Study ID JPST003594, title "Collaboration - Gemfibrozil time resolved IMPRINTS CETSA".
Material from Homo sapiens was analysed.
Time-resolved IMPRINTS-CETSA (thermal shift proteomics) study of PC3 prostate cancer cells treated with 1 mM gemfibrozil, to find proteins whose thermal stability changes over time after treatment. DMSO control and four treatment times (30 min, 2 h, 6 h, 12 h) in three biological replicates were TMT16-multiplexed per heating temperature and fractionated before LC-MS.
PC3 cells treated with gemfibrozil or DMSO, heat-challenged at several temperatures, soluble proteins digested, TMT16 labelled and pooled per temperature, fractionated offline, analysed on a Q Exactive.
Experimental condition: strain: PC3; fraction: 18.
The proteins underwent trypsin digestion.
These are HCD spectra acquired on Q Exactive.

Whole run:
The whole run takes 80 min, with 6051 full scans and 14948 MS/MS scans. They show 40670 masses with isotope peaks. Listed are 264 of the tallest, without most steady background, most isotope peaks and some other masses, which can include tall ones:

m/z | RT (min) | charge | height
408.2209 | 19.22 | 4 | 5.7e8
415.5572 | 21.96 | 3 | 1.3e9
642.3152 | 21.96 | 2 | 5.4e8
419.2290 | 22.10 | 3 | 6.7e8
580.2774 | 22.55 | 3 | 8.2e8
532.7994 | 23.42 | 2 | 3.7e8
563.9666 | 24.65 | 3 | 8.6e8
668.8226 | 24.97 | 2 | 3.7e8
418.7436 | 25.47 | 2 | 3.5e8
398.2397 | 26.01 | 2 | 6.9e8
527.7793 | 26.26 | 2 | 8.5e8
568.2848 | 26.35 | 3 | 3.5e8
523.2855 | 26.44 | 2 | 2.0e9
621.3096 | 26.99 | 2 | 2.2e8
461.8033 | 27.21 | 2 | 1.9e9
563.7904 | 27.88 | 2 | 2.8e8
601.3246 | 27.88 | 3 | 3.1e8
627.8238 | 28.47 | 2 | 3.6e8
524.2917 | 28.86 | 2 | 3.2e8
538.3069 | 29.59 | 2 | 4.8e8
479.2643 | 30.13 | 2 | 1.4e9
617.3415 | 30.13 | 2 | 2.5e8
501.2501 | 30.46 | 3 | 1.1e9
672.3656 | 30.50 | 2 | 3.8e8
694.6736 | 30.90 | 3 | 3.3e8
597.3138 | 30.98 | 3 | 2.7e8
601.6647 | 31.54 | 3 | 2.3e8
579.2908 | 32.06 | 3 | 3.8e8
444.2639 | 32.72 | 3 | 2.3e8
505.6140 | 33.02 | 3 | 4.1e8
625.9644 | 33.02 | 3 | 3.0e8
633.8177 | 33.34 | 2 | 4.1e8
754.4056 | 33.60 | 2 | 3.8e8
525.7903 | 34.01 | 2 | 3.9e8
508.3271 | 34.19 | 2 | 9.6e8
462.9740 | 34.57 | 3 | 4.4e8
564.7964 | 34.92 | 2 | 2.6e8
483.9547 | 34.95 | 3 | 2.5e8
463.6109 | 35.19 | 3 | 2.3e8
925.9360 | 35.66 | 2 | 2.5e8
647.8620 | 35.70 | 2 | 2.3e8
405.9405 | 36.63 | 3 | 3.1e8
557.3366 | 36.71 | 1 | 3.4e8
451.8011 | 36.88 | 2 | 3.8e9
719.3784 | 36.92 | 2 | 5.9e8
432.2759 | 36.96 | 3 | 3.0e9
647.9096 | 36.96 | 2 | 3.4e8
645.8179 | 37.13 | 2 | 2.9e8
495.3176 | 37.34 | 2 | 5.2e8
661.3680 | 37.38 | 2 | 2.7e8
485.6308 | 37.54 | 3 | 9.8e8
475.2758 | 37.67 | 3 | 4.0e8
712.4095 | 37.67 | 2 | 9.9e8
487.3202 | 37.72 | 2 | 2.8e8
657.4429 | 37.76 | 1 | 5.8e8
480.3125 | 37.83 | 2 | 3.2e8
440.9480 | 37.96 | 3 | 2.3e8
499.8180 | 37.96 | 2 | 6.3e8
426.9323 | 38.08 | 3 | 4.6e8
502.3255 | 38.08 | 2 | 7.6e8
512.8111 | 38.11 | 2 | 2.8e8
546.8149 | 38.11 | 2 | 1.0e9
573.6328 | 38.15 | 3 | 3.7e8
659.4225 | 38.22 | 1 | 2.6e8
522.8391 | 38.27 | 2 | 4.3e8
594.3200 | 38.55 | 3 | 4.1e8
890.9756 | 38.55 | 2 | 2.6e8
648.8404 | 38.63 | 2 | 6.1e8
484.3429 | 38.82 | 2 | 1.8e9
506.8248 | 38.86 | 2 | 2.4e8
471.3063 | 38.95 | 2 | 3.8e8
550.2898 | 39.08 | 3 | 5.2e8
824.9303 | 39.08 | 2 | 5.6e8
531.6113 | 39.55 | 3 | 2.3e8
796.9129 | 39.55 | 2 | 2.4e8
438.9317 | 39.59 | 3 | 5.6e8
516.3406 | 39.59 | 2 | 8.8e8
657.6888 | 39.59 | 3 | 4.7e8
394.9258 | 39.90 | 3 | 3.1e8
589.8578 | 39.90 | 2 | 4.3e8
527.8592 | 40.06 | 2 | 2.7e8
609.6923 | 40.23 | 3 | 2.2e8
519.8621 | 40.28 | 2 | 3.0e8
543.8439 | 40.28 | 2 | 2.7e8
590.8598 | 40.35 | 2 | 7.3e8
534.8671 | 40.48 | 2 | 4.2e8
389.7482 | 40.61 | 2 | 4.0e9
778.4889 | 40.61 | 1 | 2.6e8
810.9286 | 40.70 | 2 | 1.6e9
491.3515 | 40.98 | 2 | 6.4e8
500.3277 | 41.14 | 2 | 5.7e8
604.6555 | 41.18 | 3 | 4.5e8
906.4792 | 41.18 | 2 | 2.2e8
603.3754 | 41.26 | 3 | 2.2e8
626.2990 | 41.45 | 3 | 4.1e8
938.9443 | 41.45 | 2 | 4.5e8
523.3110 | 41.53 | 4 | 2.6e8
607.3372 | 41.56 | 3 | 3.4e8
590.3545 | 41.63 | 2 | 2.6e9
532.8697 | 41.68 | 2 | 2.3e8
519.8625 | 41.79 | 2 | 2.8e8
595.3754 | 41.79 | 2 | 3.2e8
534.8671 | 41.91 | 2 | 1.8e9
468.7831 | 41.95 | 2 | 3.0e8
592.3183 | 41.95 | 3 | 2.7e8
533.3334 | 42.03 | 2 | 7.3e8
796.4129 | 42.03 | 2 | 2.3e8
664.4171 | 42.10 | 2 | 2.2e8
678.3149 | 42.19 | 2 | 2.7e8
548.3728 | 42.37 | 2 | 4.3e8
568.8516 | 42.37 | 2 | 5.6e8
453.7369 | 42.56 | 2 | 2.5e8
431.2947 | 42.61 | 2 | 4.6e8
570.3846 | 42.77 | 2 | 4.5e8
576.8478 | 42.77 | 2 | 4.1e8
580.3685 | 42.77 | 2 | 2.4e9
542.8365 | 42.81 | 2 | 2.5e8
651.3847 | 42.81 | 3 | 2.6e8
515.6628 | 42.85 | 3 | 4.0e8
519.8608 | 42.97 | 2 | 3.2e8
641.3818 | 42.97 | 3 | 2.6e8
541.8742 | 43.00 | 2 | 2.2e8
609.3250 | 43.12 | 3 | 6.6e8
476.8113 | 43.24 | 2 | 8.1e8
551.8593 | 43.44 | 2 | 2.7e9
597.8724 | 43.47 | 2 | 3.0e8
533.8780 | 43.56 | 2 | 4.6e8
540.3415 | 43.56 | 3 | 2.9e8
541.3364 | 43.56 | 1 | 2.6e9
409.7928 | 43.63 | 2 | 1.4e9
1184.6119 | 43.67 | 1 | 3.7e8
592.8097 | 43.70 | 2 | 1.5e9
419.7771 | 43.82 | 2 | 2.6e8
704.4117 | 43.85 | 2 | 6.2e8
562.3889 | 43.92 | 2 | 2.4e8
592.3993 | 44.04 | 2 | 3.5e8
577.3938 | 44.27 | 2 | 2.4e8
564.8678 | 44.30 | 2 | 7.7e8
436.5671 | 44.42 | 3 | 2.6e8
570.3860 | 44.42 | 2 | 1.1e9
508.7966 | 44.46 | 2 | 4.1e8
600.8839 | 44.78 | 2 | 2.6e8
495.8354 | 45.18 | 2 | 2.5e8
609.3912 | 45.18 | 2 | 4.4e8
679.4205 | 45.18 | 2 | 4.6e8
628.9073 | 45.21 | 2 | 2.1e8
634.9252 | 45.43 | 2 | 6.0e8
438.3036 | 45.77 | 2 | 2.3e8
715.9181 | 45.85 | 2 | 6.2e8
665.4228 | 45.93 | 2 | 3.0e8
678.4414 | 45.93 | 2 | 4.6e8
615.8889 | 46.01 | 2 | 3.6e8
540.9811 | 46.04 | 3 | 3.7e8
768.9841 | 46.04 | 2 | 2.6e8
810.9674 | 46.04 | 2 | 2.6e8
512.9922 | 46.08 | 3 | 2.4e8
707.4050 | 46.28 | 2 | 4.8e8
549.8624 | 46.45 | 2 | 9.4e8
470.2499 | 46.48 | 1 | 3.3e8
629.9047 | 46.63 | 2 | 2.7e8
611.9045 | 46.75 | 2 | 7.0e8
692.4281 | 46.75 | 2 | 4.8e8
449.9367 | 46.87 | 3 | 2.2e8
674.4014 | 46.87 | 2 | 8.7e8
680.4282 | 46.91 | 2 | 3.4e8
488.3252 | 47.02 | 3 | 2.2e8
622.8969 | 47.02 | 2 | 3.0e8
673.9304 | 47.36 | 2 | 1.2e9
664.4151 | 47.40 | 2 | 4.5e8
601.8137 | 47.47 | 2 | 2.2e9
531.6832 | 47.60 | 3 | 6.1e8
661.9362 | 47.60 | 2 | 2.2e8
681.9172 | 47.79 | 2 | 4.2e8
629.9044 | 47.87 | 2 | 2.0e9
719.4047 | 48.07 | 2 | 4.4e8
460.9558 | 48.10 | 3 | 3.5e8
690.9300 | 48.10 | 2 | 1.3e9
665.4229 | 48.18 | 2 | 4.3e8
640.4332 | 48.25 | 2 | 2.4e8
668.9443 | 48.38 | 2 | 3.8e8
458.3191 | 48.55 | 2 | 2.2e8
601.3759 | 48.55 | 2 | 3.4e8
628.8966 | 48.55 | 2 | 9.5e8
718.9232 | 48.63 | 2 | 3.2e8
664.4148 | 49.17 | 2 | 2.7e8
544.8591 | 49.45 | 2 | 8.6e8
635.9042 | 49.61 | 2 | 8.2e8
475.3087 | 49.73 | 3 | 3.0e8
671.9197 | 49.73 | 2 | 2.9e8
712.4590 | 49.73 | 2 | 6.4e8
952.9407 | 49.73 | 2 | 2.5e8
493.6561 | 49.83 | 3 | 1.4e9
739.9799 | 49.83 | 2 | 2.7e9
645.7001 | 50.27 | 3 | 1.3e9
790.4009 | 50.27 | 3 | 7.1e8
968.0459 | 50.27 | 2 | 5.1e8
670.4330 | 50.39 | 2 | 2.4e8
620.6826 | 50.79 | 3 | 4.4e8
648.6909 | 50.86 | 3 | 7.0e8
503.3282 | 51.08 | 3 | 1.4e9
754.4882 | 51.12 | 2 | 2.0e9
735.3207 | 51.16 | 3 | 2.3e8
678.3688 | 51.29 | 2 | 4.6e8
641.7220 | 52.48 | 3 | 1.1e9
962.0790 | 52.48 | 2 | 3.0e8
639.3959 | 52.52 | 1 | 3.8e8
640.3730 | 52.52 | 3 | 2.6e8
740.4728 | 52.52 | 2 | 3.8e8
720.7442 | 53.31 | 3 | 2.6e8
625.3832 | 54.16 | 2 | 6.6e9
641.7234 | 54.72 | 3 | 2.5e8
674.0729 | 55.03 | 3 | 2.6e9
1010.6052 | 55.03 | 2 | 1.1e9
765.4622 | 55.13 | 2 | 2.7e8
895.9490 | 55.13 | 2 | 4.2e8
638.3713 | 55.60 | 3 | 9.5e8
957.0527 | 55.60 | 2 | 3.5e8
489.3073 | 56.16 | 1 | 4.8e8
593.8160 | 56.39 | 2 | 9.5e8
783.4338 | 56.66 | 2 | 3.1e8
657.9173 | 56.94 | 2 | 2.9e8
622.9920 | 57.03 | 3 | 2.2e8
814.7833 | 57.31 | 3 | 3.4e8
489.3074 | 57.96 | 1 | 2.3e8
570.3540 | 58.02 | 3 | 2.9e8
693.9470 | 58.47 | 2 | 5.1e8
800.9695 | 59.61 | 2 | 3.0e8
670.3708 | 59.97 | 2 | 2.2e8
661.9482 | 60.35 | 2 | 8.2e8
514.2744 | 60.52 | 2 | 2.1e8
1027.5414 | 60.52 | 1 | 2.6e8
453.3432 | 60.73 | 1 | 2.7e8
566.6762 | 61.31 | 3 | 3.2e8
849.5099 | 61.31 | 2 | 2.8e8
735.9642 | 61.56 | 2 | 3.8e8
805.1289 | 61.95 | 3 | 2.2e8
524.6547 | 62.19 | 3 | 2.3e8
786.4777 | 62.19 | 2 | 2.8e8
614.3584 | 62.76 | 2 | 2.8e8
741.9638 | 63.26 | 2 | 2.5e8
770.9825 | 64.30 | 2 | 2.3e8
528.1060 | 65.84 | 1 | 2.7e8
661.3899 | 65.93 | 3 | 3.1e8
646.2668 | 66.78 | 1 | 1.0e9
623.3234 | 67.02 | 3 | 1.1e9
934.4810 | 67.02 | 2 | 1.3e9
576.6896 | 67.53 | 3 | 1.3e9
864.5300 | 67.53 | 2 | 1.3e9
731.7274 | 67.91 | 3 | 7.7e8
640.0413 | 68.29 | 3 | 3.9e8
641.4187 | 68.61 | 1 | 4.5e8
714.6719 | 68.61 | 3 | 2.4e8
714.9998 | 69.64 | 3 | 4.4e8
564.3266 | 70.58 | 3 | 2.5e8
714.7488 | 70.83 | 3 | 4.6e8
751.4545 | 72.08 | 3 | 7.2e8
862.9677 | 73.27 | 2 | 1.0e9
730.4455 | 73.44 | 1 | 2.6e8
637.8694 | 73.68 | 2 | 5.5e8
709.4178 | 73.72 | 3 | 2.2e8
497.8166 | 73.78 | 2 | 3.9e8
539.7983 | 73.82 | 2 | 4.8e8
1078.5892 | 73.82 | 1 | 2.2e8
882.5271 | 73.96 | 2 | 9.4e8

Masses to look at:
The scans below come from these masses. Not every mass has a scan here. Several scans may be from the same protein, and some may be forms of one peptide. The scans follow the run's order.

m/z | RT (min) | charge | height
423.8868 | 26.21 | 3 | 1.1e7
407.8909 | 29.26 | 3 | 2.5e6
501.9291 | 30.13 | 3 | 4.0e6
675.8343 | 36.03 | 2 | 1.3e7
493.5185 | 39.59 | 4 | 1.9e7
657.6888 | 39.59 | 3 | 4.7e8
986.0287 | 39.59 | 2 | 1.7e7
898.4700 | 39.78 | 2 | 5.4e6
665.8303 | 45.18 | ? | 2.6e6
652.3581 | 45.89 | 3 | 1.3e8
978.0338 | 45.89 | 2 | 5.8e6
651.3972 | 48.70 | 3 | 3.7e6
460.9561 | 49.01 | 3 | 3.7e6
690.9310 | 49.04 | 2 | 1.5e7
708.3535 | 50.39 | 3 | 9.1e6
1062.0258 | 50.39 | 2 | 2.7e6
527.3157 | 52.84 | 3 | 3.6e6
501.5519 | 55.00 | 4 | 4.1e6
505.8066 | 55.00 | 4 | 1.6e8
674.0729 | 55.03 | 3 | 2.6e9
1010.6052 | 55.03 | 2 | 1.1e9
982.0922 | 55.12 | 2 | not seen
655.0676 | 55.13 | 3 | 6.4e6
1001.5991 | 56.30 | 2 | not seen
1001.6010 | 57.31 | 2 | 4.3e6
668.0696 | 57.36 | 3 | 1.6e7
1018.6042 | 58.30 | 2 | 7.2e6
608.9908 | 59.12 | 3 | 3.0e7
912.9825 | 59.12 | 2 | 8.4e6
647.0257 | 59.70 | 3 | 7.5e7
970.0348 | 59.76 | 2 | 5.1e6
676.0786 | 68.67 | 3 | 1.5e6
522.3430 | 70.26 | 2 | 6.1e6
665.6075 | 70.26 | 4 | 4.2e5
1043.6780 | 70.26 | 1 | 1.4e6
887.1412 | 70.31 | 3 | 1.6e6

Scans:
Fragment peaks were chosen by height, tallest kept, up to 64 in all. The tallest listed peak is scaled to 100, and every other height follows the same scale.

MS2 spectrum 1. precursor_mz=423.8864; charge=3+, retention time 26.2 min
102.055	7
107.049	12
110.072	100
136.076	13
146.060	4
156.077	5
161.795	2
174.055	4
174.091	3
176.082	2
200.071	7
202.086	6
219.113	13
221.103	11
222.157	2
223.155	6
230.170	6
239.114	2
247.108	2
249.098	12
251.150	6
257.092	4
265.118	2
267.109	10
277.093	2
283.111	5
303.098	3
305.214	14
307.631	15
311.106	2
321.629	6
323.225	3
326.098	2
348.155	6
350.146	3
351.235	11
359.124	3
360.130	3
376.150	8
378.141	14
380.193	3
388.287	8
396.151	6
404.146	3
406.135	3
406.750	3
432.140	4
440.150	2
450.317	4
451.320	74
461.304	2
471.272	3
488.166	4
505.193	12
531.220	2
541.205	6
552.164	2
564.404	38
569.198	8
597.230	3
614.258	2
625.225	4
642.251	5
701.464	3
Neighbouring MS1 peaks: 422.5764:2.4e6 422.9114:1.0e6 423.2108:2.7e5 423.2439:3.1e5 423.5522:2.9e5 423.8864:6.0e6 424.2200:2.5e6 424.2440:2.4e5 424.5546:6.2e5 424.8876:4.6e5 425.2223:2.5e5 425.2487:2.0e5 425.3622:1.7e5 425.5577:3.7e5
Peak identities: y1 +K(+304.21) (451.320), y2 +L (564.404), y3 +H (701.464), y3^2+ (351.235), b2 +M(+15.99)Y (311.106), b3 +E (440.150), y4-H2O^2+ (406.750), y5-H2O^2+ (471.272), b2-CH4SO (247.108), b3-CH4SO (376.150), b4-CH4SO (505.193), b5-CH4SO (642.251), a2 (283.111), int. HL-CO (223.155), int. EH-CO (239.114), int. EH-H2O (249.098), int. HL (251.150), int. EH (267.109), int. EEH-H2O (378.141), int. EHL (380.193), int. EEH (396.151), Imm-E (102.055), Imm-H (110.072), Imm-Y (136.076), cleaved tag (305.214)
Hits:
  M(+15.99)YEEHLK(+304.21)	0.95

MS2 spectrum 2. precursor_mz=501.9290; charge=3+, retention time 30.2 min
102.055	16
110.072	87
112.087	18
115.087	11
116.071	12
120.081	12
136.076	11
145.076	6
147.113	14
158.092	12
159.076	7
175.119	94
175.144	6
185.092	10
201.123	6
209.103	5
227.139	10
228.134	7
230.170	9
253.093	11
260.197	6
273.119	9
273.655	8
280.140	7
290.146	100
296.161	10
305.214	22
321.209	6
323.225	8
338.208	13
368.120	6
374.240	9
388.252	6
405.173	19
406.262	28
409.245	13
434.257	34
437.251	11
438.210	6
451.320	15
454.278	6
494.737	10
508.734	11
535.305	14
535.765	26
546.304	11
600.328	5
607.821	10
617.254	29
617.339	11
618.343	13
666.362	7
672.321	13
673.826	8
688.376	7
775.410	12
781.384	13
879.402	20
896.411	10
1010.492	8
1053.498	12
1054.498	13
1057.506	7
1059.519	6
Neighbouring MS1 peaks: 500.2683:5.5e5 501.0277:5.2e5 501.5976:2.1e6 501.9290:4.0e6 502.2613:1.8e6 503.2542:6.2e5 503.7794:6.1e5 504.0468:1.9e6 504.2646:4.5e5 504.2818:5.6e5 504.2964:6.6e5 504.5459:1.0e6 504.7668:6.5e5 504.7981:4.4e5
Peak identities: y1 +R (175.119), y2 +D (290.146), y3 +D (405.173), y5 +PD (617.254), y9^2+ (535.765), b1 +(+304.21)-E (434.257), b3 +PS (618.343), b8^2+ (607.821), y1-NH3 (158.092), y2-NH3 (273.119), y9-NH3 (1053.498), b3-H2O (600.328), a1 (406.262), int. PSLR (454.278), int. PSLRPD (666.362), Imm-E (102.055), Imm-R-NH3 (112.087), cleaved tag (305.214), y9-NH3 isotope (1054.498)
Hits:
  (+304.21)-EPSLRPDDDR	0.99

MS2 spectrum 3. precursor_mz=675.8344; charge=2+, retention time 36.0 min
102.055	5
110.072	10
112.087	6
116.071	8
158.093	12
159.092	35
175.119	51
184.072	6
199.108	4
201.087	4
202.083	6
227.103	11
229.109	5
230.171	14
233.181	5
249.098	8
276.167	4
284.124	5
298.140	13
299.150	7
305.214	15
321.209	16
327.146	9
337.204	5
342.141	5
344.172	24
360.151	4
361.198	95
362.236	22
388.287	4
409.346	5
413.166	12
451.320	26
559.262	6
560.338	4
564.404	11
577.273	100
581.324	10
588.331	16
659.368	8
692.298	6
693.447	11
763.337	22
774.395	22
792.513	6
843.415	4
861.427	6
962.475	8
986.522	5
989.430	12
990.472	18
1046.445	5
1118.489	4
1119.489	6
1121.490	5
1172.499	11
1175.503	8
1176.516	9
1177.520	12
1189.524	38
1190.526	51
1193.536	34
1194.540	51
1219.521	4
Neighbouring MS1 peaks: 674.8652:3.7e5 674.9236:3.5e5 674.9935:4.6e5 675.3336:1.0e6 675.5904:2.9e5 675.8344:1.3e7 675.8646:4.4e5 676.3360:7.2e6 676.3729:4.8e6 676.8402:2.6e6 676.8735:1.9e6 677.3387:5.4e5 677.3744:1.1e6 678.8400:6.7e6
Peak identities: y1 +R (175.119), y2 +W (361.198), y4 +SE (577.273), y5 +D (692.298), y6 +A (763.337), y8 +PE (989.430), b1 +(+304.21)-G (362.236), b3 +PE (588.331), b4 +A (659.368), b5 +D (774.395), b6 +S (861.427), b7 +E (990.472), y1-NH3 (158.093), y2-NH3 (344.172), y4-H2O (559.262), b6-H2O (843.415), a3 (560.338), a7 (962.475), int. PE-CO (199.108), int. EA (201.087), int. PE (227.103), int. PEA (298.140), int. PEAD (413.166), Imm-E (102.055), Imm-R-NH3 (112.087), Imm-W (159.092), cleaved tag (305.214)
Hits:
  (+304.21)-GPEADSEWR	0.99

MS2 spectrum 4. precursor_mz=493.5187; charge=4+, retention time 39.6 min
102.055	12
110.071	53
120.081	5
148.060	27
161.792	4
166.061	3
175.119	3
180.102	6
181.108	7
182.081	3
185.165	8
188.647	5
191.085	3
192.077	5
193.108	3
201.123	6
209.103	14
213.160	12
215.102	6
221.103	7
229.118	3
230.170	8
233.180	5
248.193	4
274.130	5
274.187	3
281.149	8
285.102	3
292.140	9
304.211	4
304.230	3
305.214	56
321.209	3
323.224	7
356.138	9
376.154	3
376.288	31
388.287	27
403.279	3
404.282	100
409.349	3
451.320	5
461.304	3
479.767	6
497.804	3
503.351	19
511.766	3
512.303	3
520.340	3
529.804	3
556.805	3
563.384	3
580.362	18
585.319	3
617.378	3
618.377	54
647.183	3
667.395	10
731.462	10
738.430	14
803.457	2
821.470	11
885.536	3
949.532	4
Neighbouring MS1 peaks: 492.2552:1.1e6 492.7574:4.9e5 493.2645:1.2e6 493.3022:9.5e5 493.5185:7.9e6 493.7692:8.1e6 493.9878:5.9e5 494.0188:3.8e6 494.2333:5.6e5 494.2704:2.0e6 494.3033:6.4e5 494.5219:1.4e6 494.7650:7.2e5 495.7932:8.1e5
Peak identities: y1 +E (148.060), y2 +K(+304.21) (580.362), y3 +S (667.395), y4 +A (738.430), y6^2+ +HM(+15.99) (511.766), b1 +(+304.21)-V (404.282), b2 +V (503.351), b3 +D (618.377), b4 +L (731.462), b6 +M(+15.99)A (949.532), y5-CH4SO (821.470), y6-CH4SO^2+ (479.767), b6-CH4SO (885.536), a1 (376.288), int. AH-CO (181.108), int. DL-CO (201.123), int. AH (209.103), int. VD (215.102), int. DL (229.118), int. HM(+15.99) (285.102), int. M(+15.99)AH (356.138), int. DLM(+15.99) (376.154), int. SK(+304.21) (520.340), Imm-E (102.055), Imm-H (110.071), cleaved tag (305.214)
Hits:
  (+304.21)-VVDLM(+15.99)AHM(+15.99)ASK(+304.21)E	0.99

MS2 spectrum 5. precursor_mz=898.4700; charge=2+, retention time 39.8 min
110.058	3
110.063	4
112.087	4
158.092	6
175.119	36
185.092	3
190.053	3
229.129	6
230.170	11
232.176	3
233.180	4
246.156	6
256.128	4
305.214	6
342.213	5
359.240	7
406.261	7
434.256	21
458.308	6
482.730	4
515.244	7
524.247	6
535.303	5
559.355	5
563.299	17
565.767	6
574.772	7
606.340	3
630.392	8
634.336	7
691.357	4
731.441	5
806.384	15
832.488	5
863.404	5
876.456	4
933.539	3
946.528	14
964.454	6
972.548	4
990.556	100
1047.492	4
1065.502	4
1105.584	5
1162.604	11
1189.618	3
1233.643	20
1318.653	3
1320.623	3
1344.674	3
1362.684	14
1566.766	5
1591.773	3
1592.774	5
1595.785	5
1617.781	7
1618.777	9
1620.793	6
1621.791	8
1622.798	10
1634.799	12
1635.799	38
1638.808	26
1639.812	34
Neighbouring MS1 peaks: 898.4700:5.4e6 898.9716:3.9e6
Peak identities: y1 +R (175.119), y2 +A (246.156), y3 +L (359.240), y4 +V (458.308), y5 +T (559.355), y6 +A (630.392), y7 +T (731.441), y8 +T (832.488), y9 +T (933.539), y10 +G (990.556), y11 +D (1105.584), y12 +G (1162.604), y13 +A (1233.643), y14 +E (1362.684), b1 +(+304.21)-E (434.256), b2 +E (563.299), b3 +A (634.336), b4 +G (691.357), b5 +D (806.384), b6 +G (863.404), b7 +T (964.454), b8 +T (1065.502), y1-NH3 (158.092), y2-NH3 (229.129), y3-NH3 (342.213), y10-H2O (972.548), y14-H2O (1344.674), b8-H2O (1047.492), b11-H2O (1320.623), a1 (406.261), a2 (535.303), a3 (606.340), Imm-R-NH3 (112.087), cleaved tag (305.214)
Hits:
  (+304.21)-EEAGDGTTTATVLAR	0.99

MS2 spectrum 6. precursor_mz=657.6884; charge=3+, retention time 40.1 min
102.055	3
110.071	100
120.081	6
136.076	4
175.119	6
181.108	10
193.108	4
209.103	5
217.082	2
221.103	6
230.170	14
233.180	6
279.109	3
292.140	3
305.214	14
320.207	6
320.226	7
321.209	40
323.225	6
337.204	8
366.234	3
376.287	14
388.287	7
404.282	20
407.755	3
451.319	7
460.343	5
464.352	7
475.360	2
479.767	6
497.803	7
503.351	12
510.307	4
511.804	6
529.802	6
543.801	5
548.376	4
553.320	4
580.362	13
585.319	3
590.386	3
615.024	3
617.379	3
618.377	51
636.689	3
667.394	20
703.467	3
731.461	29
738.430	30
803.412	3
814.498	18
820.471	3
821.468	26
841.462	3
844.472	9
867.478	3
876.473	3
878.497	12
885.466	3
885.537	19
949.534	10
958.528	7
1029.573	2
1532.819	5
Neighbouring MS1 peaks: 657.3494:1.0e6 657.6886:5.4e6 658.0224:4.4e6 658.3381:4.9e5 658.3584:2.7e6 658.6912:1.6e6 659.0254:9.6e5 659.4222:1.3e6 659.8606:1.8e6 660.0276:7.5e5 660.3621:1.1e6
Same neutral mass as scan 4, in a different charge state. Recurring here: scan 4's b1, b2, b3, b4, b6, y2, y3 and y4.
Peak identities: y2 +K(+304.21)E (580.362), y3 +S (667.394), y4 +A (738.430), y5 +M(+15.99) (885.466), b1 +(+304.21)-V (404.282), b2 +V (503.351), b3 +D (618.377), b4 +L (731.461), b5 +M(+15.99) (878.497), b6 +A (949.534), b7^2+ +H (543.801), y5-CH4SO (821.468), y6-CH4SO (958.528), b5-CH4SO (814.498), b6-CH4SO (885.537), a1 (376.287), a2 (475.360), a3 (590.386), a4 (703.467), int. AH-CO (181.108), int. AH (209.103), Imm-E (102.055), Imm-H (110.071), cleaved tag (305.214)
Hits:
  (+304.21)-VVDLM(+15.99)AHM(+15.99)ASK(+304.21)E	0.99

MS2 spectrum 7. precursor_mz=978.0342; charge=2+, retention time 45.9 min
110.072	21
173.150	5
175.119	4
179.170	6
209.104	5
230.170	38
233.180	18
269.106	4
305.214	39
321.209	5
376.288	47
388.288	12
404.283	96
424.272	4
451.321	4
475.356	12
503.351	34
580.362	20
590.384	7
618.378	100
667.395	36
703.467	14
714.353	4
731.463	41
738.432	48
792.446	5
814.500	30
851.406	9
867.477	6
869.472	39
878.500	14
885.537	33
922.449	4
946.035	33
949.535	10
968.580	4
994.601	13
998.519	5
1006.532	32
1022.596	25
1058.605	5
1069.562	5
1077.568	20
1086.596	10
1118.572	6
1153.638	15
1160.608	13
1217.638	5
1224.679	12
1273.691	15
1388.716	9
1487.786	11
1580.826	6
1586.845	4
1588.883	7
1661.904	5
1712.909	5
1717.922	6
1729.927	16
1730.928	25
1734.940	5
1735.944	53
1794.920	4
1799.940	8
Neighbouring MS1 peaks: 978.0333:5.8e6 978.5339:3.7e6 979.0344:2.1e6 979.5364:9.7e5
Relative to scan 6, this peptide measures about 15.99 Da lighter. Shared peaks include scan 6's b2, b3, b4, b5, b6, y2, y3 and y4. Shifted by that mass: scan 6's y5 to 869.472.
Peak identities: y2 +K(+304.21)E (580.362), y3 +S (667.395), y4 +A (738.432), y5 +M (869.472), y6 +H (1006.532), y7 +A (1077.568), b1 +(+304.21)-V (404.283), b2 +V (503.351), b3 +D (618.378), b4 +L (731.463), b5 +M(+15.99) (878.500), b6 +A (949.535), b7 +H (1086.596), b8 +M (1217.638), y8-CH4SO (1160.608), y9-CH4SO (1273.691), y10-CH4SO (1388.716), y11-CH4SO (1487.786), b5-CH4SO (814.500), b6-CH4SO (885.537), b7-CH4SO (1022.596), b8-CH4SO (1153.638), b9-CH4SO (1224.679), a1 (376.288), a2 (475.356), a3 (590.384), a4 (703.467), a7 (1058.605), precursor-CH4SO^2+ (946.035), int. AH (209.104), int. HM (269.106), Imm-H (110.072), cleaved tag (305.214)
Hits:
  (+304.21)-VVDLM(+15.99)AHMASK(+304.21)E	0.99

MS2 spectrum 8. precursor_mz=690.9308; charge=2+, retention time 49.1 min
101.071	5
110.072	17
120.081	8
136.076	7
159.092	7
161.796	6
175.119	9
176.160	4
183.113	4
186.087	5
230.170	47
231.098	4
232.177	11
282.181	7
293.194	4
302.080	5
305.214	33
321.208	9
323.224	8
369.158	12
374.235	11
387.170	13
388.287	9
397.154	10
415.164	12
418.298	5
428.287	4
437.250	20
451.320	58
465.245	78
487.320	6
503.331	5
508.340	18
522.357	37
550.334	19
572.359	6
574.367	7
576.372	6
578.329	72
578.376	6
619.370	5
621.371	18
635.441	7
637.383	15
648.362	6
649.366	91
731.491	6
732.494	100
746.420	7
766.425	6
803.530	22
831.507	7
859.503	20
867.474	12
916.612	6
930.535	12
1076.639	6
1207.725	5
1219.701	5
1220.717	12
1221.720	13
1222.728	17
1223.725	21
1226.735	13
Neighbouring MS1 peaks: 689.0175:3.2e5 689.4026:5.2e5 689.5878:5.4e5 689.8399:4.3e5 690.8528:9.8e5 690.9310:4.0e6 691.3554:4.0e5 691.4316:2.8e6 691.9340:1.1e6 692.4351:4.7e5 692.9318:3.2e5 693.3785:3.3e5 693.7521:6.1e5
Peak identities: y1 +K(+304.21) (451.320), y2 +A (522.357), y3 +L (635.441), y4 +P (732.494), y5 +A (803.530), y6 +L (916.612), b1 +(+304.21)-C(+57.02) (465.245), b2 +L (578.329), b3 +A (649.366), b4 +P (746.420), b5 +L (859.503), b6 +A (930.535), a1 (437.250), a2 (550.334), a3 (621.371), a5 (831.507), int. LAP (282.181), cleaved tag (305.214)
Hits:
  (+304.21)-C(+57.02)LAPLAK(+304.21)	0.99

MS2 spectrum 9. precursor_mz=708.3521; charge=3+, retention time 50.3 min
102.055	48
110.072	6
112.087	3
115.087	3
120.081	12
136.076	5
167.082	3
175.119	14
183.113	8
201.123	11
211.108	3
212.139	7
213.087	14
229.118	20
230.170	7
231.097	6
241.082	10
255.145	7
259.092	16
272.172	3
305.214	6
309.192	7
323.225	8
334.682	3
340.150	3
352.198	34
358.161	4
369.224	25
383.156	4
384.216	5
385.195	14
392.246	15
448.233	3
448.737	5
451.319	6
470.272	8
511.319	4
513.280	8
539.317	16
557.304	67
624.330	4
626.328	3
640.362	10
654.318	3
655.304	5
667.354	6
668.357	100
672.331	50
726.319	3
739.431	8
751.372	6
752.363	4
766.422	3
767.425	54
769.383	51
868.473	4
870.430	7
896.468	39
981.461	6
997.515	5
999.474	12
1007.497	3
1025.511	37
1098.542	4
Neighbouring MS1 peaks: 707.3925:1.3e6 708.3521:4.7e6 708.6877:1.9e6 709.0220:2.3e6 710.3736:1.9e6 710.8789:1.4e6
Peak identities: y1 +R (175.119), y2 +P (272.172), y3 +P (369.224), y4 +T (470.272), y5 +S (557.304), y6 +N(+0.98) (672.331), y7 +P (769.383), y7^2+ (385.195), y8 +T (870.430), y9 +E (999.474), y10 +V (1098.542), b1 +(+304.21)-S (392.246), b2 +F (539.317), b3 +E (668.357), b4 +V (767.425), b5 +E (896.468), b6 +E (1025.511), y2-NH3 (255.145), y3-NH3 (352.198), y6-H2O (654.318), y6-NH3 (655.304), y7-H2O (751.372), y7-NH3 (752.363), y9-H2O (981.461), b6-H2O (1007.497), a2 (511.319), a3 (640.362), a4 (739.431), a5 (868.473), a6 (997.515), int. EV-CO (201.123), int. EV-H2O (211.108), int. PN(+0.98) (213.087), int. EV (229.118), int. ET (231.097), int. EE-H2O (241.082), int. EE (259.092), int. EVE-H2O (340.150), int. EVE (358.161), Imm-E (102.055), Imm-R-NH3 (112.087), Imm-F (120.081), cleaved tag (305.214)
Hits:
  (+304.21)-SFEVEEVETPN(+0.98)STPPR	0.99

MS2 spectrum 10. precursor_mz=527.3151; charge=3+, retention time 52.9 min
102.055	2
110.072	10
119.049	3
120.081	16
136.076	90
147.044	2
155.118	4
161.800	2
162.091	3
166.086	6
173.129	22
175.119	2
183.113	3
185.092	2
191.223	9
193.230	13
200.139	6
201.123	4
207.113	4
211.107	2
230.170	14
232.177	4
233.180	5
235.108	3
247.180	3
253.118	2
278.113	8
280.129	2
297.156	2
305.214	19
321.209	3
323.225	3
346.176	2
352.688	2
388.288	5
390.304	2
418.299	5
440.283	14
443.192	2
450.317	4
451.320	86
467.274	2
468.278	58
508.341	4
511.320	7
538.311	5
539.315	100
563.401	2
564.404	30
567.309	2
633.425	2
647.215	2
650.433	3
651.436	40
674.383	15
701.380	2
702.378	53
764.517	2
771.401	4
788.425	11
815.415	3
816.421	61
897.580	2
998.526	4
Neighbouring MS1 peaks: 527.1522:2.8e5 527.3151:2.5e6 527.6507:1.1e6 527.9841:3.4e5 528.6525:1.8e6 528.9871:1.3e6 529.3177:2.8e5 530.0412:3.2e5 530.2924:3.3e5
Peak identities: y1 +K(+304.21) (451.320), y2 +L (564.404), y3 +S (651.436), y4 +I (764.517), b1 +(+304.21)-Y (468.278), b2 +A (539.315), b3 +Y (702.378), b4 +N (816.421), y3-H2O (633.425), b6-H2O (998.526), a1 (440.283), a2 (511.320), a3 (674.383), a4 (788.425), int. IS-CO (173.129), int. IS-H2O (183.113), int. IS (201.123), int. AY-CO (207.113), int. AY (235.108), int. YN (278.113), Imm-Y (136.076), cleaved tag (305.214)
Hits:
  (+304.21)-YAYNISLK(+304.21)	0.99

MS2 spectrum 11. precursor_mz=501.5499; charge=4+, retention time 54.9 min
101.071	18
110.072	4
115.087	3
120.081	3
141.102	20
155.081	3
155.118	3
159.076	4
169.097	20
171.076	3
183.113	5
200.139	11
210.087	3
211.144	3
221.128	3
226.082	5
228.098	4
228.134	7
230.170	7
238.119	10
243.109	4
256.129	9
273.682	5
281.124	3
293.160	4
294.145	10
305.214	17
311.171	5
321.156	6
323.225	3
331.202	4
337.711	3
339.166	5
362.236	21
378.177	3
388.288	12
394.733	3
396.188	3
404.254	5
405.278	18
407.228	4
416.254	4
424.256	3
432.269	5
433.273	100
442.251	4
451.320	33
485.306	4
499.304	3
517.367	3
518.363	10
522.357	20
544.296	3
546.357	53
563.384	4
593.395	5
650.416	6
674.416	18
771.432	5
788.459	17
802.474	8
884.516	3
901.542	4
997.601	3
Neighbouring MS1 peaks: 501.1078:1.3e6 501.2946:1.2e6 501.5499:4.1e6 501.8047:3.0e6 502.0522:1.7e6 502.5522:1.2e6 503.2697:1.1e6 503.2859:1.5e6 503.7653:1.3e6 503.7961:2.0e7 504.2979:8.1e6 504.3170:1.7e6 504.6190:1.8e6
Peak identities: nothing assigned
Hits: no confident match

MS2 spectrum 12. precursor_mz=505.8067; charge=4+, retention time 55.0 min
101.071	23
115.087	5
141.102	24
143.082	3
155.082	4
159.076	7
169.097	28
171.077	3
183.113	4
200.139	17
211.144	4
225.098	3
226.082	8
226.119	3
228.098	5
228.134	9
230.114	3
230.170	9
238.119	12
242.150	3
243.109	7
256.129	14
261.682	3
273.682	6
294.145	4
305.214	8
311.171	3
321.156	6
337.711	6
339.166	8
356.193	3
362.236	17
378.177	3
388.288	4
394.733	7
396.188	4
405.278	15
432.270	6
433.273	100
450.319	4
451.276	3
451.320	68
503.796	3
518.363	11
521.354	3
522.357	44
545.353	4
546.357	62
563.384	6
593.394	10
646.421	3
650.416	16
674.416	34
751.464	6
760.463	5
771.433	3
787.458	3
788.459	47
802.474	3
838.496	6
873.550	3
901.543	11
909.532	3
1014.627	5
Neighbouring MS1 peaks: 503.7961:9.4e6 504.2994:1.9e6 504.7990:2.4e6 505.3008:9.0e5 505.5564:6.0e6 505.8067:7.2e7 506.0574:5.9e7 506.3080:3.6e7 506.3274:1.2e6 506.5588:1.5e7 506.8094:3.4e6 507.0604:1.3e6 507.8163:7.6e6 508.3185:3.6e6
Peak identities: y1 +K(+304.21) (451.320), y2 +A (522.357), y2^2+ (261.682), y3 +A (593.394), y4 +G (650.416), y5 +T (751.464), y6 +S (838.496), y7 +A (909.532), y8^2+ +P (503.796), b1 +(+304.21)-G (362.236), b2 +A (433.273), b3 +L (546.357), b4 +Q (674.416), b5 +N (788.459), b6 +I (901.543), b7 +I (1014.627), b5-NH3 (771.433), a2 (405.278), a3 (518.363), a4 (646.421), a5 (760.463), a6 (873.550), int. AA-CO (115.087), int. PA-CO (141.102), int. AA (143.082), int. AS (159.076), int. PA (169.097), int. NI-CO (200.139), int. IP (211.144), int. NI (228.134), int. TGA (230.114), int. PAS-H2O (238.119), int. LQ (242.150), int. QN (243.109), int. PAS (256.129), int. LQN (356.193), Imm-Q (101.071), cleaved tag (305.214)
Hits:
  (+304.21)-GALQNIIPASTGAAK(+304.21)	0.99

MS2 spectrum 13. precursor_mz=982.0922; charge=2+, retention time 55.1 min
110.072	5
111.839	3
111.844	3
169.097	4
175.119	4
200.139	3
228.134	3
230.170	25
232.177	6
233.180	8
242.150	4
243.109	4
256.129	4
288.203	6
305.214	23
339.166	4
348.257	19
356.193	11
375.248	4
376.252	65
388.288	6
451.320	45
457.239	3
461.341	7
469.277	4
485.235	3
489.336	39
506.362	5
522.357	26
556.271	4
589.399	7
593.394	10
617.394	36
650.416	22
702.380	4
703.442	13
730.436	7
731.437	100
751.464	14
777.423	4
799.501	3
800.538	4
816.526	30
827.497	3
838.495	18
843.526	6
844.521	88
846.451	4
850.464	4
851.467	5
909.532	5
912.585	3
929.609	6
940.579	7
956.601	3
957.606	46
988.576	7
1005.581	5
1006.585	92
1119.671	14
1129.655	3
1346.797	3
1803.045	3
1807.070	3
Relative to scan 12, this peptide measures about 57.03 Da lighter. The peaks in common include scan 12's y1, y2, y3, y4, y5, y6 and y7. Shifted by that mass: that scan's b2 to 376.252 (b1 here), b3 to 489.336 (b2 here), b4 to 617.394 (b3 here), b5 to 731.437 (b4 here), b6 to 844.521 (b5 here).
Peak identities: y1 +K(+304.21) (451.320), y2 +A (522.357), y3 +A (593.394), y4 +G (650.416), y5 +T (751.464), y6 +S (838.495), y7 +A (909.532), y8 +P (1006.585), y9 +I (1119.671), y11 +NI (1346.797), b1 +(+304.21)-A (376.252), b2 +L (489.336), b3 +Q (617.394), b4 +N (731.437), b5 +I (844.521), b6 +I (957.606), y8-H2O (988.576), b5-NH3 (827.497), b6-NH3 (940.579), a1 (348.257), a2 (461.341), a3 (589.399), a4 (703.442), a5 (816.526), a6 (929.609), int. PA (169.097), int. NI-CO (200.139), int. NI (228.134), int. LQ (242.150), int. QN (243.109), int. PAS (256.129), int. LQN (356.193), int. LQNI (469.277), int. PASTGA (485.235), cleaved tag (305.214)
Hits:
  (+304.21)-ALQNIIPASTGAAK(+304.21)	0.99

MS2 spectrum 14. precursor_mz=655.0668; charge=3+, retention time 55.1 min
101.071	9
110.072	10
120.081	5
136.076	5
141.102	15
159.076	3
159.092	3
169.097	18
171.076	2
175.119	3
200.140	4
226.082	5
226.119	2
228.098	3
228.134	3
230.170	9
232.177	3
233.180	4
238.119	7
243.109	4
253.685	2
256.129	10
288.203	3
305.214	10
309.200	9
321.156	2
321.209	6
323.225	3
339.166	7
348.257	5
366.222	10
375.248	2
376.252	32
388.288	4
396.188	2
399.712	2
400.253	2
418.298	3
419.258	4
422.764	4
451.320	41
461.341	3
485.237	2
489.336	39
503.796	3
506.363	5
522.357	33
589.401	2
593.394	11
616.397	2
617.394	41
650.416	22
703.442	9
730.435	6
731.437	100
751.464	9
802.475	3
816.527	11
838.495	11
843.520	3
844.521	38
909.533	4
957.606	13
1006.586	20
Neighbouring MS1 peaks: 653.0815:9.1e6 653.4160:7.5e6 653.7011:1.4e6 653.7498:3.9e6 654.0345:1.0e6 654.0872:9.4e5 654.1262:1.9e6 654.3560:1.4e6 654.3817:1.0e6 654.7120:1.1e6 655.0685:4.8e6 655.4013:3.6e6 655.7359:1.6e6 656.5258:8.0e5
The same neutral mass as scan 13, at another charge and at about the same time. Shared peaks include scan 13's y1, y2, y3, y4, y5, y6, y7 and y8.
Peak identities: y1 +K(+304.21) (451.320), y2 +A (522.357), y3 +A (593.394), y4 +G (650.416), y5 +T (751.464), y6 +S (838.495), y7 +A (909.533), y8 +P (1006.586), y8^2+ (503.796), b1 +(+304.21)-A (376.252), b2 +L (489.336), b3 +Q (617.394), b4 +N (731.437), b5 +I (844.521), b6 +I (957.606), a1 (348.257), a2 (461.341), a3 (589.401), a4 (703.442), a5 (816.527), int. PA-CO (141.102), int. AS (159.076), int. PA (169.097), int. NI-CO (200.140), int. NI (228.134), int. PAS-H2O (238.119), int. QN (243.109), int. PAS (256.129), int. PASTGA (485.237), Imm-Q (101.071), cleaved tag (305.214)
Hits:
  (+304.21)-ALQNIIPASTGAAK(+304.21)	0.99

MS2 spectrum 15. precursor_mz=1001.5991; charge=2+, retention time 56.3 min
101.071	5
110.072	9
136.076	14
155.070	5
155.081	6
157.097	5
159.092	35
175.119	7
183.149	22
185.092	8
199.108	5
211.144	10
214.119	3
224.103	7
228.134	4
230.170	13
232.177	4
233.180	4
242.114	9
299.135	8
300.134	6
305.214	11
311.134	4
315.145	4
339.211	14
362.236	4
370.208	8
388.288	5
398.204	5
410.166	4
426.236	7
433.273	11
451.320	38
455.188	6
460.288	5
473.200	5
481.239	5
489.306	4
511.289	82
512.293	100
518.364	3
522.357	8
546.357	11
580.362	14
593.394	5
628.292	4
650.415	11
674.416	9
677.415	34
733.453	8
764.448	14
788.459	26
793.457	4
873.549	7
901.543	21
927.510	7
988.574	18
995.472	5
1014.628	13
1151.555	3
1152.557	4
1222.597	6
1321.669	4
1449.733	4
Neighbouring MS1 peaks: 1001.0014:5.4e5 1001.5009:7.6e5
Compared with scan 12, this peptide measures about 18.01 Da lighter. The peaks in common include that scan's b4, b5, b6, b7, y1, y2, y3 and y4. Shifted by that mass: scan 12's y5 to 733.453.
Peak identities: y1 +K(+304.21) (451.320), y2 +A (522.357), y3 +A (593.394), y4 +G (650.415), y5 +T(-18.01) (733.453), y8 +PAS (988.574), b1 +(+304.21)-G (362.236), b2 +A (433.273), b3 +L (546.357), b4 +Q (674.416), b5 +N (788.459), b6 +I (901.543), b7 +I (1014.628), a3 (518.364), a6 (873.549), int. AST(-18.01)-H2O (224.103), int. AST(-18.01) (242.114), int. AST(-18.01)G (299.135), Imm-Q (101.071), cleaved tag (305.214)
Hits:
  (+304.21)-GALQNIIPAST(-18.01)GAAK(+304.21)	0.80
  (+304.21)-GALQNIIPAS(-18.01)TGAAK(+304.21)	0.05

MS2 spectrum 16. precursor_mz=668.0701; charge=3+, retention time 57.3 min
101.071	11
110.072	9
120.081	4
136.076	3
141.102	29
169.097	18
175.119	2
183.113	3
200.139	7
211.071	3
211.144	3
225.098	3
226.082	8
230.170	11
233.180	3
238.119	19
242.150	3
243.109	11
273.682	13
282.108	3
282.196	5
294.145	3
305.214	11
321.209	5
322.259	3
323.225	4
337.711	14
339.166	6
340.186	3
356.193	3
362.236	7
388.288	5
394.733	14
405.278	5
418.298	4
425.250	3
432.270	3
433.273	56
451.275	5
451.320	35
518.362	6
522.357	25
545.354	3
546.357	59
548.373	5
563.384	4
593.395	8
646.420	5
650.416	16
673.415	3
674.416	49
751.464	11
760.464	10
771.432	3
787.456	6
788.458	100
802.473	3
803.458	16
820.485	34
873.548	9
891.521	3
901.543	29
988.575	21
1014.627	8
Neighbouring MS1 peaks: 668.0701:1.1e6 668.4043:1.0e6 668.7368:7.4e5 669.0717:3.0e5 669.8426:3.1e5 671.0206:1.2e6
Compared with scan 12, this peptide measures about 18.01 Da lighter. Shared peaks include scan 12's b5, b6, b7, y1, y2, y3, y4 and y5. Shifted by that mass: scan 12's y6 to 820.485, y7 to 891.521.
Peak identities: y1 +K(+304.21) (451.320), y2 +A (522.357), y3 +A (593.395), y4 +G (650.416), y5 +T (751.464), y6 +S(-18.01) (820.485), y7 +A (891.521), y8 +P (988.575), b1 +(+304.21)-G (362.236), b2 +A (433.273), b3 +L (546.357), b4 +Q (674.416), b5 +N (788.458), b6 +I (901.543), b7 +I (1014.627), y6-H2O (802.473), y6-NH3 (803.458), b5-NH3 (771.432), a2 (405.278), a3 (518.362), a4 (646.420), a5 (760.464), a6 (873.548), int. PA-CO (141.102), int. PA (169.097), int. IP (211.144), int. PAS(-18.01) (238.119), int. LQ (242.150), int. QN (243.109), int. PAS(-18.01)T (339.166), int. LQN (356.193), Imm-Q (101.071), cleaved tag (305.214)
Hits:
  (+304.21)-GALQNIIPAS(-18.01)TGAAK(+304.21)	0.85
  anything else	0.15

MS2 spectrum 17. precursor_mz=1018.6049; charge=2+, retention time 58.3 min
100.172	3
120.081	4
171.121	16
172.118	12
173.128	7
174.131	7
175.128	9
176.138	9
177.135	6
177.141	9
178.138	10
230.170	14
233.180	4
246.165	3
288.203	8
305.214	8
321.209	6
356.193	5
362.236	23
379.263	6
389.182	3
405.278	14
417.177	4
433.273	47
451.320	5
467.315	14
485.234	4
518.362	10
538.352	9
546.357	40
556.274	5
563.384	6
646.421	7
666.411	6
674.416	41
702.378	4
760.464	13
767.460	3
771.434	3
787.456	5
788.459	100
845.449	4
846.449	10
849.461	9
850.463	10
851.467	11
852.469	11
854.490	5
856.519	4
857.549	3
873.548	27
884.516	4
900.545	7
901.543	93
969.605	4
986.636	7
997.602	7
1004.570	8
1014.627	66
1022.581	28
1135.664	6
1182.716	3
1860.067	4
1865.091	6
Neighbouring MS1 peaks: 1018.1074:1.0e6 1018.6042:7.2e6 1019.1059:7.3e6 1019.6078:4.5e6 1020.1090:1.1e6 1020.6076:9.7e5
Peak identities: nothing assigned
Hits: unidentified

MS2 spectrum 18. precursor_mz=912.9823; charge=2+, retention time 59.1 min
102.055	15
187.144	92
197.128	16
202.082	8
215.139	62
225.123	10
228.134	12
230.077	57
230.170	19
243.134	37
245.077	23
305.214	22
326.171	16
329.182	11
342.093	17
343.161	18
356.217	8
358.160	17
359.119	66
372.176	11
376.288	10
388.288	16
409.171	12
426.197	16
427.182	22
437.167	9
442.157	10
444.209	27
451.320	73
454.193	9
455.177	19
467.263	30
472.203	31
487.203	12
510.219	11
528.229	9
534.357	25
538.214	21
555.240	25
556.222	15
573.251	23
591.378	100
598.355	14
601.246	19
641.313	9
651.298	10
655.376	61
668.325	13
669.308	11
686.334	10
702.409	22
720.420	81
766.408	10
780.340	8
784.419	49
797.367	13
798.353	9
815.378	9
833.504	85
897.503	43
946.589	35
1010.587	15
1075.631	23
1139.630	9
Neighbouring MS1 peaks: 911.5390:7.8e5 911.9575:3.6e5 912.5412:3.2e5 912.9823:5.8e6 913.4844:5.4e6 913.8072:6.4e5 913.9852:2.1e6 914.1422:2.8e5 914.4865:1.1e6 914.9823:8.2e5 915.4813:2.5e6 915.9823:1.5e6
Peak identities: y1 +K(+304.21) (451.320), y2 +M(+15.99) (598.355), y3 +G (655.376), y4 +E (784.419), y5 +I (897.503), y6 +I (1010.587), y7 +E (1139.630), b2 +TL (215.139), b3 +N (329.182), b4 +D (444.209), b5 +E (573.251), b6 +L (686.334), b7 +E (815.378), y2-CH4SO (534.357), y3-CH4SO (591.378), y4-CH4SO (720.420), y4-H2O (766.408), y5-CH4SO (833.504), y6-CH4SO (946.589), y7-CH4SO (1075.631), b2-H2O (197.128), b4-H2O (426.197), b4-NH3 (427.182), b5-H2O (555.240), b5-NH3 (556.222), b6-H2O (668.325), b6-NH3 (669.308), b7-H2O (797.367), b7-NH3 (798.353), a2 (187.144), int. LND (343.161), int. LEI (356.217), int. DEL (358.160), int. NDE (359.119), int. ELE (372.176), int. LNDE (472.203), int. DELE (487.203), Imm-E (102.055), cleaved tag (305.214)
Hits:
  TLNDELEIIEGM(+15.99)K(+304.21)	0.99

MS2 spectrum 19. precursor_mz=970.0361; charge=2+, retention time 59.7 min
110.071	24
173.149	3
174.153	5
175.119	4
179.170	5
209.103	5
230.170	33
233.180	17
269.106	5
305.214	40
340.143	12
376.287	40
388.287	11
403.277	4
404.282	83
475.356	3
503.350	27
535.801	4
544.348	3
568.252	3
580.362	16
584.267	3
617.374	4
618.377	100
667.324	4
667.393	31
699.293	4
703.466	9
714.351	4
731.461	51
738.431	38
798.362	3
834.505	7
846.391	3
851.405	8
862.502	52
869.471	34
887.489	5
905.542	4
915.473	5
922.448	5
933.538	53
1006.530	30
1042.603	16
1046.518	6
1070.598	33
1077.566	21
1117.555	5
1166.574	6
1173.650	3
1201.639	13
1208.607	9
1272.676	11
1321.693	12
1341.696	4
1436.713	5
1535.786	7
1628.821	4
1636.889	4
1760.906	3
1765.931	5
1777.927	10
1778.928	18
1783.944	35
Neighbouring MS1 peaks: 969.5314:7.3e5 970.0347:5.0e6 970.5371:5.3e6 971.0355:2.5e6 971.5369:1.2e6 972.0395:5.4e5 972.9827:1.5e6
Compared with scan 7, this peptide measures about 16.00 Da lighter. The peaks in common include scan 7's b3, b4, y2, y3, y4, y5, y6 and y7. Moved by the same mass: that scan's b5 to 862.502, b6 to 933.538, b7 to 1070.598, b8 to 1201.639.
Peak identities: y2 +K(+304.21)E (580.362), y3 +S (667.393), y4 +A (738.431), y5 +M (869.471), y6 +H (1006.530), y7 +A (1077.566), y8 +M (1208.607), y9 +L (1321.693), y10 +D (1436.713), y11 +V (1535.786), b1 +(+304.21)-V (404.282), b2 +V (503.350), b3 +D (618.377), b4 +L (731.461), b5 +M (862.502), b6 +A (933.538), b7 +H (1070.598), b7^2+ (535.801), b8 +M (1201.639), b9 +A (1272.676), b10-H2O (1341.696), a1 (376.287), a2 (475.356), a4 (703.466), a5 (834.505), a6 (905.542), a7 (1042.603), a8 (1173.650), int. AH (209.103), int. HM (269.106), int. MAH (340.143), Imm-H (110.071), cleaved tag (305.214)
Hits:
  (+304.21)-VVDLMAHMASK(+304.21)E	0.99

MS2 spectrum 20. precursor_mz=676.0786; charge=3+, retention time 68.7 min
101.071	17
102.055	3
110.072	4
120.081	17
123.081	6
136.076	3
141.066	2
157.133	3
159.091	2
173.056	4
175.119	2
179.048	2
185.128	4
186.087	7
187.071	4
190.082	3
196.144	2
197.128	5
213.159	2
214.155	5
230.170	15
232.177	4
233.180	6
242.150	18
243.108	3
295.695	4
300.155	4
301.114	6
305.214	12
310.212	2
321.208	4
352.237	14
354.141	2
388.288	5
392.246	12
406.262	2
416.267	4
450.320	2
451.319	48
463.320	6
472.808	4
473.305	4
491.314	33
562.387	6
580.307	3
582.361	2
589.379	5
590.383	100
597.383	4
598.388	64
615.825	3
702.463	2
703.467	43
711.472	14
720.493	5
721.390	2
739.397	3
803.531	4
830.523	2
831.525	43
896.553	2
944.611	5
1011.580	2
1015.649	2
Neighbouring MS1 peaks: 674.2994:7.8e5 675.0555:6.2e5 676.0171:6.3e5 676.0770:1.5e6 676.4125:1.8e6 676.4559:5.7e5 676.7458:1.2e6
Peak identities: y1 +K(+304.21) (451.319), y2 +F (598.388), y3 +I (711.472), y5 +GQ (896.553), y6 +D (1011.580), b1 +(+304.21)-S (392.246), b2 +V (491.314), b3 +V (590.383), b4 +L (703.467), b5 +Q (831.525), b6 +L (944.611), b7 +A (1015.649), b2-H2O (473.305), a2 (463.320), a3 (562.387), a5 (803.531), int. LA-CO (157.133), int. DG (173.056), int. LA (185.128), int. GQ (186.087), int. AD (187.071), int. VL (213.159), int. LQ-CO (214.155), int. LQ (242.150), int. LAD (300.155), int. DGQ (301.114), Imm-Q (101.071), Imm-F (120.081), cleaved tag (305.214)
Hits:
  (+304.21)-SVVLQLADGQIFK(+304.21)	0.99

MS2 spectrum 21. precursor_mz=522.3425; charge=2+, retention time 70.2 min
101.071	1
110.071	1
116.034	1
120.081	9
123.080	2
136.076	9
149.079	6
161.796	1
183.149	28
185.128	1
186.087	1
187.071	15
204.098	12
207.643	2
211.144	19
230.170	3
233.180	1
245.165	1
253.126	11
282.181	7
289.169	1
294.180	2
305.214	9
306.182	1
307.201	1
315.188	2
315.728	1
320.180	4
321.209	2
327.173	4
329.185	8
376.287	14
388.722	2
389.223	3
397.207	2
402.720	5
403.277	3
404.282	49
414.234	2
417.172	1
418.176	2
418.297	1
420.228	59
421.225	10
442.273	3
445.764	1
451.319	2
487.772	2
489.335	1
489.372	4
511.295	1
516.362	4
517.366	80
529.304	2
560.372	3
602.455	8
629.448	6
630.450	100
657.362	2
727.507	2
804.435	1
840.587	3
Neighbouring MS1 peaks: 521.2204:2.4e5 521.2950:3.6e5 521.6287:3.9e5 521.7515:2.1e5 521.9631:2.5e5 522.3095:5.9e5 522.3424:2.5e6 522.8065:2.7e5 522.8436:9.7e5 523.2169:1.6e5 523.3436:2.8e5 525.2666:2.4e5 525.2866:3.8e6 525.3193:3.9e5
Peak identities: y2 +AN (204.098), y4 +PL (414.234), b1 +(+304.21)-V (404.282), b2 +L (517.366), b3 +L (630.450), b4 +P (727.507), b5 +L (840.587), y1-NH3 (116.034), y2-H2O (186.087), y2-NH3 (187.071), y4-NH3 (397.207), a1 (376.287), a2 (489.372), a3 (602.455), int. LP-CO (183.149), int. LA (185.128), int. LP (211.144), int. PLA (282.181), cleaved tag (305.214)
Hits:
  (+304.21)-VLLPLAN	0.90

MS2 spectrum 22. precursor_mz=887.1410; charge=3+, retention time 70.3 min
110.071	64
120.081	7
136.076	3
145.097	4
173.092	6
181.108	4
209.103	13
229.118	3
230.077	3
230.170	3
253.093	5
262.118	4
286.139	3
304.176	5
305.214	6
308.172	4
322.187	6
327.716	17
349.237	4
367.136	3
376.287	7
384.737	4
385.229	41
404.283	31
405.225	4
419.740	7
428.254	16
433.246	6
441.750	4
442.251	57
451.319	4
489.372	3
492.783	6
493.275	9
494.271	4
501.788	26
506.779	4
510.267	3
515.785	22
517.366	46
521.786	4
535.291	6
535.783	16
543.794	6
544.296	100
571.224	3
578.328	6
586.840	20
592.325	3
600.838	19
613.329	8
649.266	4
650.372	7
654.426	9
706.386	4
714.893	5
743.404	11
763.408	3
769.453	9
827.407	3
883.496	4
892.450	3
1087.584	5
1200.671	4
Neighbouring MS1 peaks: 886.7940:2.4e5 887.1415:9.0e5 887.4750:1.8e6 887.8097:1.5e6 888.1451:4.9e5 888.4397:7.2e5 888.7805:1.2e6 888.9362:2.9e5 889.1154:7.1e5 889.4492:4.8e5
Peak identities: y6 (613.329), b1 +(+304.21)-V (404.283), b2 +I (517.366), b3 +H (654.426), b3^2+ (327.716), b4 +D (769.453), b4^2+ (385.229), b5 +N (883.496), b5^2+ (442.251), b6^2+ +F (515.785), b7 +G (1087.584), b7^2+ (544.296), b8 +I (1200.671), b8^2+ (600.838), b9^2+ +V (650.372), b10^2+ +E (714.893), b11^2+ +G (743.404), y2-H2O (173.092), b5-H2O^2+ (433.246), b6-H2O^2+ (506.779), b7-H2O^2+ (535.291), b7-NH3^2+ (535.783), b8-NH3^2+ (592.325), b10-NH3^2+ (706.386), a1 (376.287), a2 (489.372), int. HA-CO (181.108), int. HA (209.103), int. VE (229.118), int. DN (230.077), int. HD (253.093), int. NF (262.118), int. VEG (286.139), int. VHA (308.172), int. HAI (322.187), int. HDN (367.136), Imm-H (110.071), Imm-F (120.081), cleaved tag (305.214)
Hits:
  (+304.21)-VIHDNFGIVEGLM(+15.99)TTVHAITAT	0.99

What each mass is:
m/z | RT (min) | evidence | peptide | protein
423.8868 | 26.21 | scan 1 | M(+15.99)YEEHLK(+304.21) | ERH
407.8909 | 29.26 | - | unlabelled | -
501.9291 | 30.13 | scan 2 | (+304.21)-EPSLRPDDDR | EIF3A
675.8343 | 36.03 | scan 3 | (+304.21)-GPEADSEWR | EIF3A
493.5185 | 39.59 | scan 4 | (+304.21)-VVDLM(+15.99)AHM(+15.99)ASK(+304.21)E | GAPDH
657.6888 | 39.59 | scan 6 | (+304.21)-VVDLM(+15.99)AHM(+15.99)ASK(+304.21)E | GAPDH
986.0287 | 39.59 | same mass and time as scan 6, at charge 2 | (+304.21)-VVDLM(+15.99)AHM(+15.99)ASK(+304.21)E | GAPDH
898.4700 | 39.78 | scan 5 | (+304.21)-EEAGDGTTTATVLAR | HSPD1
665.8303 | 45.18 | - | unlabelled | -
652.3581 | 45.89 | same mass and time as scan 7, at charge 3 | (+304.21)-VVDLM(+15.99)AHMASK(+304.21)E | GAPDH
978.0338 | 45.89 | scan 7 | (+304.21)-VVDLM(+15.99)AHMASK(+304.21)E | GAPDH
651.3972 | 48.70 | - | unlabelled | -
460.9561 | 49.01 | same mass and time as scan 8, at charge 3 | (+304.21)-C(+57.02)LAPLAK(+304.21) | GAPDH (or a close relative)
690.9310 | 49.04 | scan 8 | (+304.21)-C(+57.02)LAPLAK(+304.21) | GAPDH (or a close relative)
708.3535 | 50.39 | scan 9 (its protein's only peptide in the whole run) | (+304.21)-SFEVEEVETPN(+0.98)STPPR | SEPTIN9 (rests on one peptide)
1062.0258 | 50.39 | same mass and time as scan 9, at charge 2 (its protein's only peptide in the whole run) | (+304.21)-SFEVEEVETPN(+0.98)STPPR | SEPTIN9 (rests on one peptide)
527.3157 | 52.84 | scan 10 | (+304.21)-YAYNISLK(+304.21) | EIF2B5
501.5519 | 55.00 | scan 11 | unlabelled | -
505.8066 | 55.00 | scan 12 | (+304.21)-GALQNIIPASTGAAK(+304.21) | GAPDH
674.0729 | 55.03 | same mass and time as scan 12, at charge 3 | (+304.21)-GALQNIIPASTGAAK(+304.21) | GAPDH
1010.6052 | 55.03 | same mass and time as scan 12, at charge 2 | (+304.21)-GALQNIIPASTGAAK(+304.21) | GAPDH
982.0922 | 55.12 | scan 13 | (+304.21)-ALQNIIPASTGAAK(+304.21) | GAPDH
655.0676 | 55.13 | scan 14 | (+304.21)-ALQNIIPASTGAAK(+304.21) | GAPDH
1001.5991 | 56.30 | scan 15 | (+304.21)-GALQNIIPAST(-18.01)GAAK(+304.21) (site uncertain) | GAPDH
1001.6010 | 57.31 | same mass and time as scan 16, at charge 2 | (+304.21)-GALQNIIPAS(-18.01)TGAAK(+304.21) | GAPDH
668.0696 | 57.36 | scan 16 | (+304.21)-GALQNIIPAS(-18.01)TGAAK(+304.21) | GAPDH
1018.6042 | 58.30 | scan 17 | unlabelled | -
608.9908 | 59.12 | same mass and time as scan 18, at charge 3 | TLNDELEIIEGM(+15.99)K(+304.21) | HSPD1
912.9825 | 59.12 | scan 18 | TLNDELEIIEGM(+15.99)K(+304.21) | HSPD1
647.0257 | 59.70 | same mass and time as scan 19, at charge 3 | (+304.21)-VVDLMAHMASK(+304.21)E | GAPDH
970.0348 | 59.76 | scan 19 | (+304.21)-VVDLMAHMASK(+304.21)E | GAPDH
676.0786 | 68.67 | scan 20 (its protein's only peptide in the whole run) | (+304.21)-SVVLQLADGQIFK(+304.21) | ELP1 (rests on one peptide)
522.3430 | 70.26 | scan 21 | (+304.21)-VLLPLAN | EIF2B5
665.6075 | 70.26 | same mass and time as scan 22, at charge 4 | (+304.21)-VIHDNFGIVEGLM(+15.99)TTVHAITAT | GAPDH
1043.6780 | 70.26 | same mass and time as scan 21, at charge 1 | (+304.21)-VLLPLAN | EIF2B5
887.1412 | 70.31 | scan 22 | (+304.21)-VIHDNFGIVEGLM(+15.99)TTVHAITAT | GAPDH

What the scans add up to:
- Scans 2 and 3: 2 peptides of Eukaryotic translation initiation factor 3 subunit A (EIF3A, Q14152). These scans cover residues 902-910 and 947-956 of its 1382 residues.
- Scans 4, 6, 7, 8, 12, 13, 14, 15, 16, 19 and 22: 5 peptides of Glyceraldehyde-3-phosphate dehydrogenase (GAPDH, P04406). These scans cover residues 156-184, 201-215 and 324-335 of its 335 residues. 1 of the peptides could also come from a close relative.
- Scans 5 and 18: 2 peptides of 60 kDa heat shock protein, mitochondrial (HSPD1, P10809). These scans cover residues 107-121 and 206-218 of its 573 residues.
- Scans 10 and 21: 2 peptides of Translation initiation factor eIF2B subunit epsilon (EIF2B5, Q13144). These scans cover residues 66-72 and 583-590 of its 721 residues.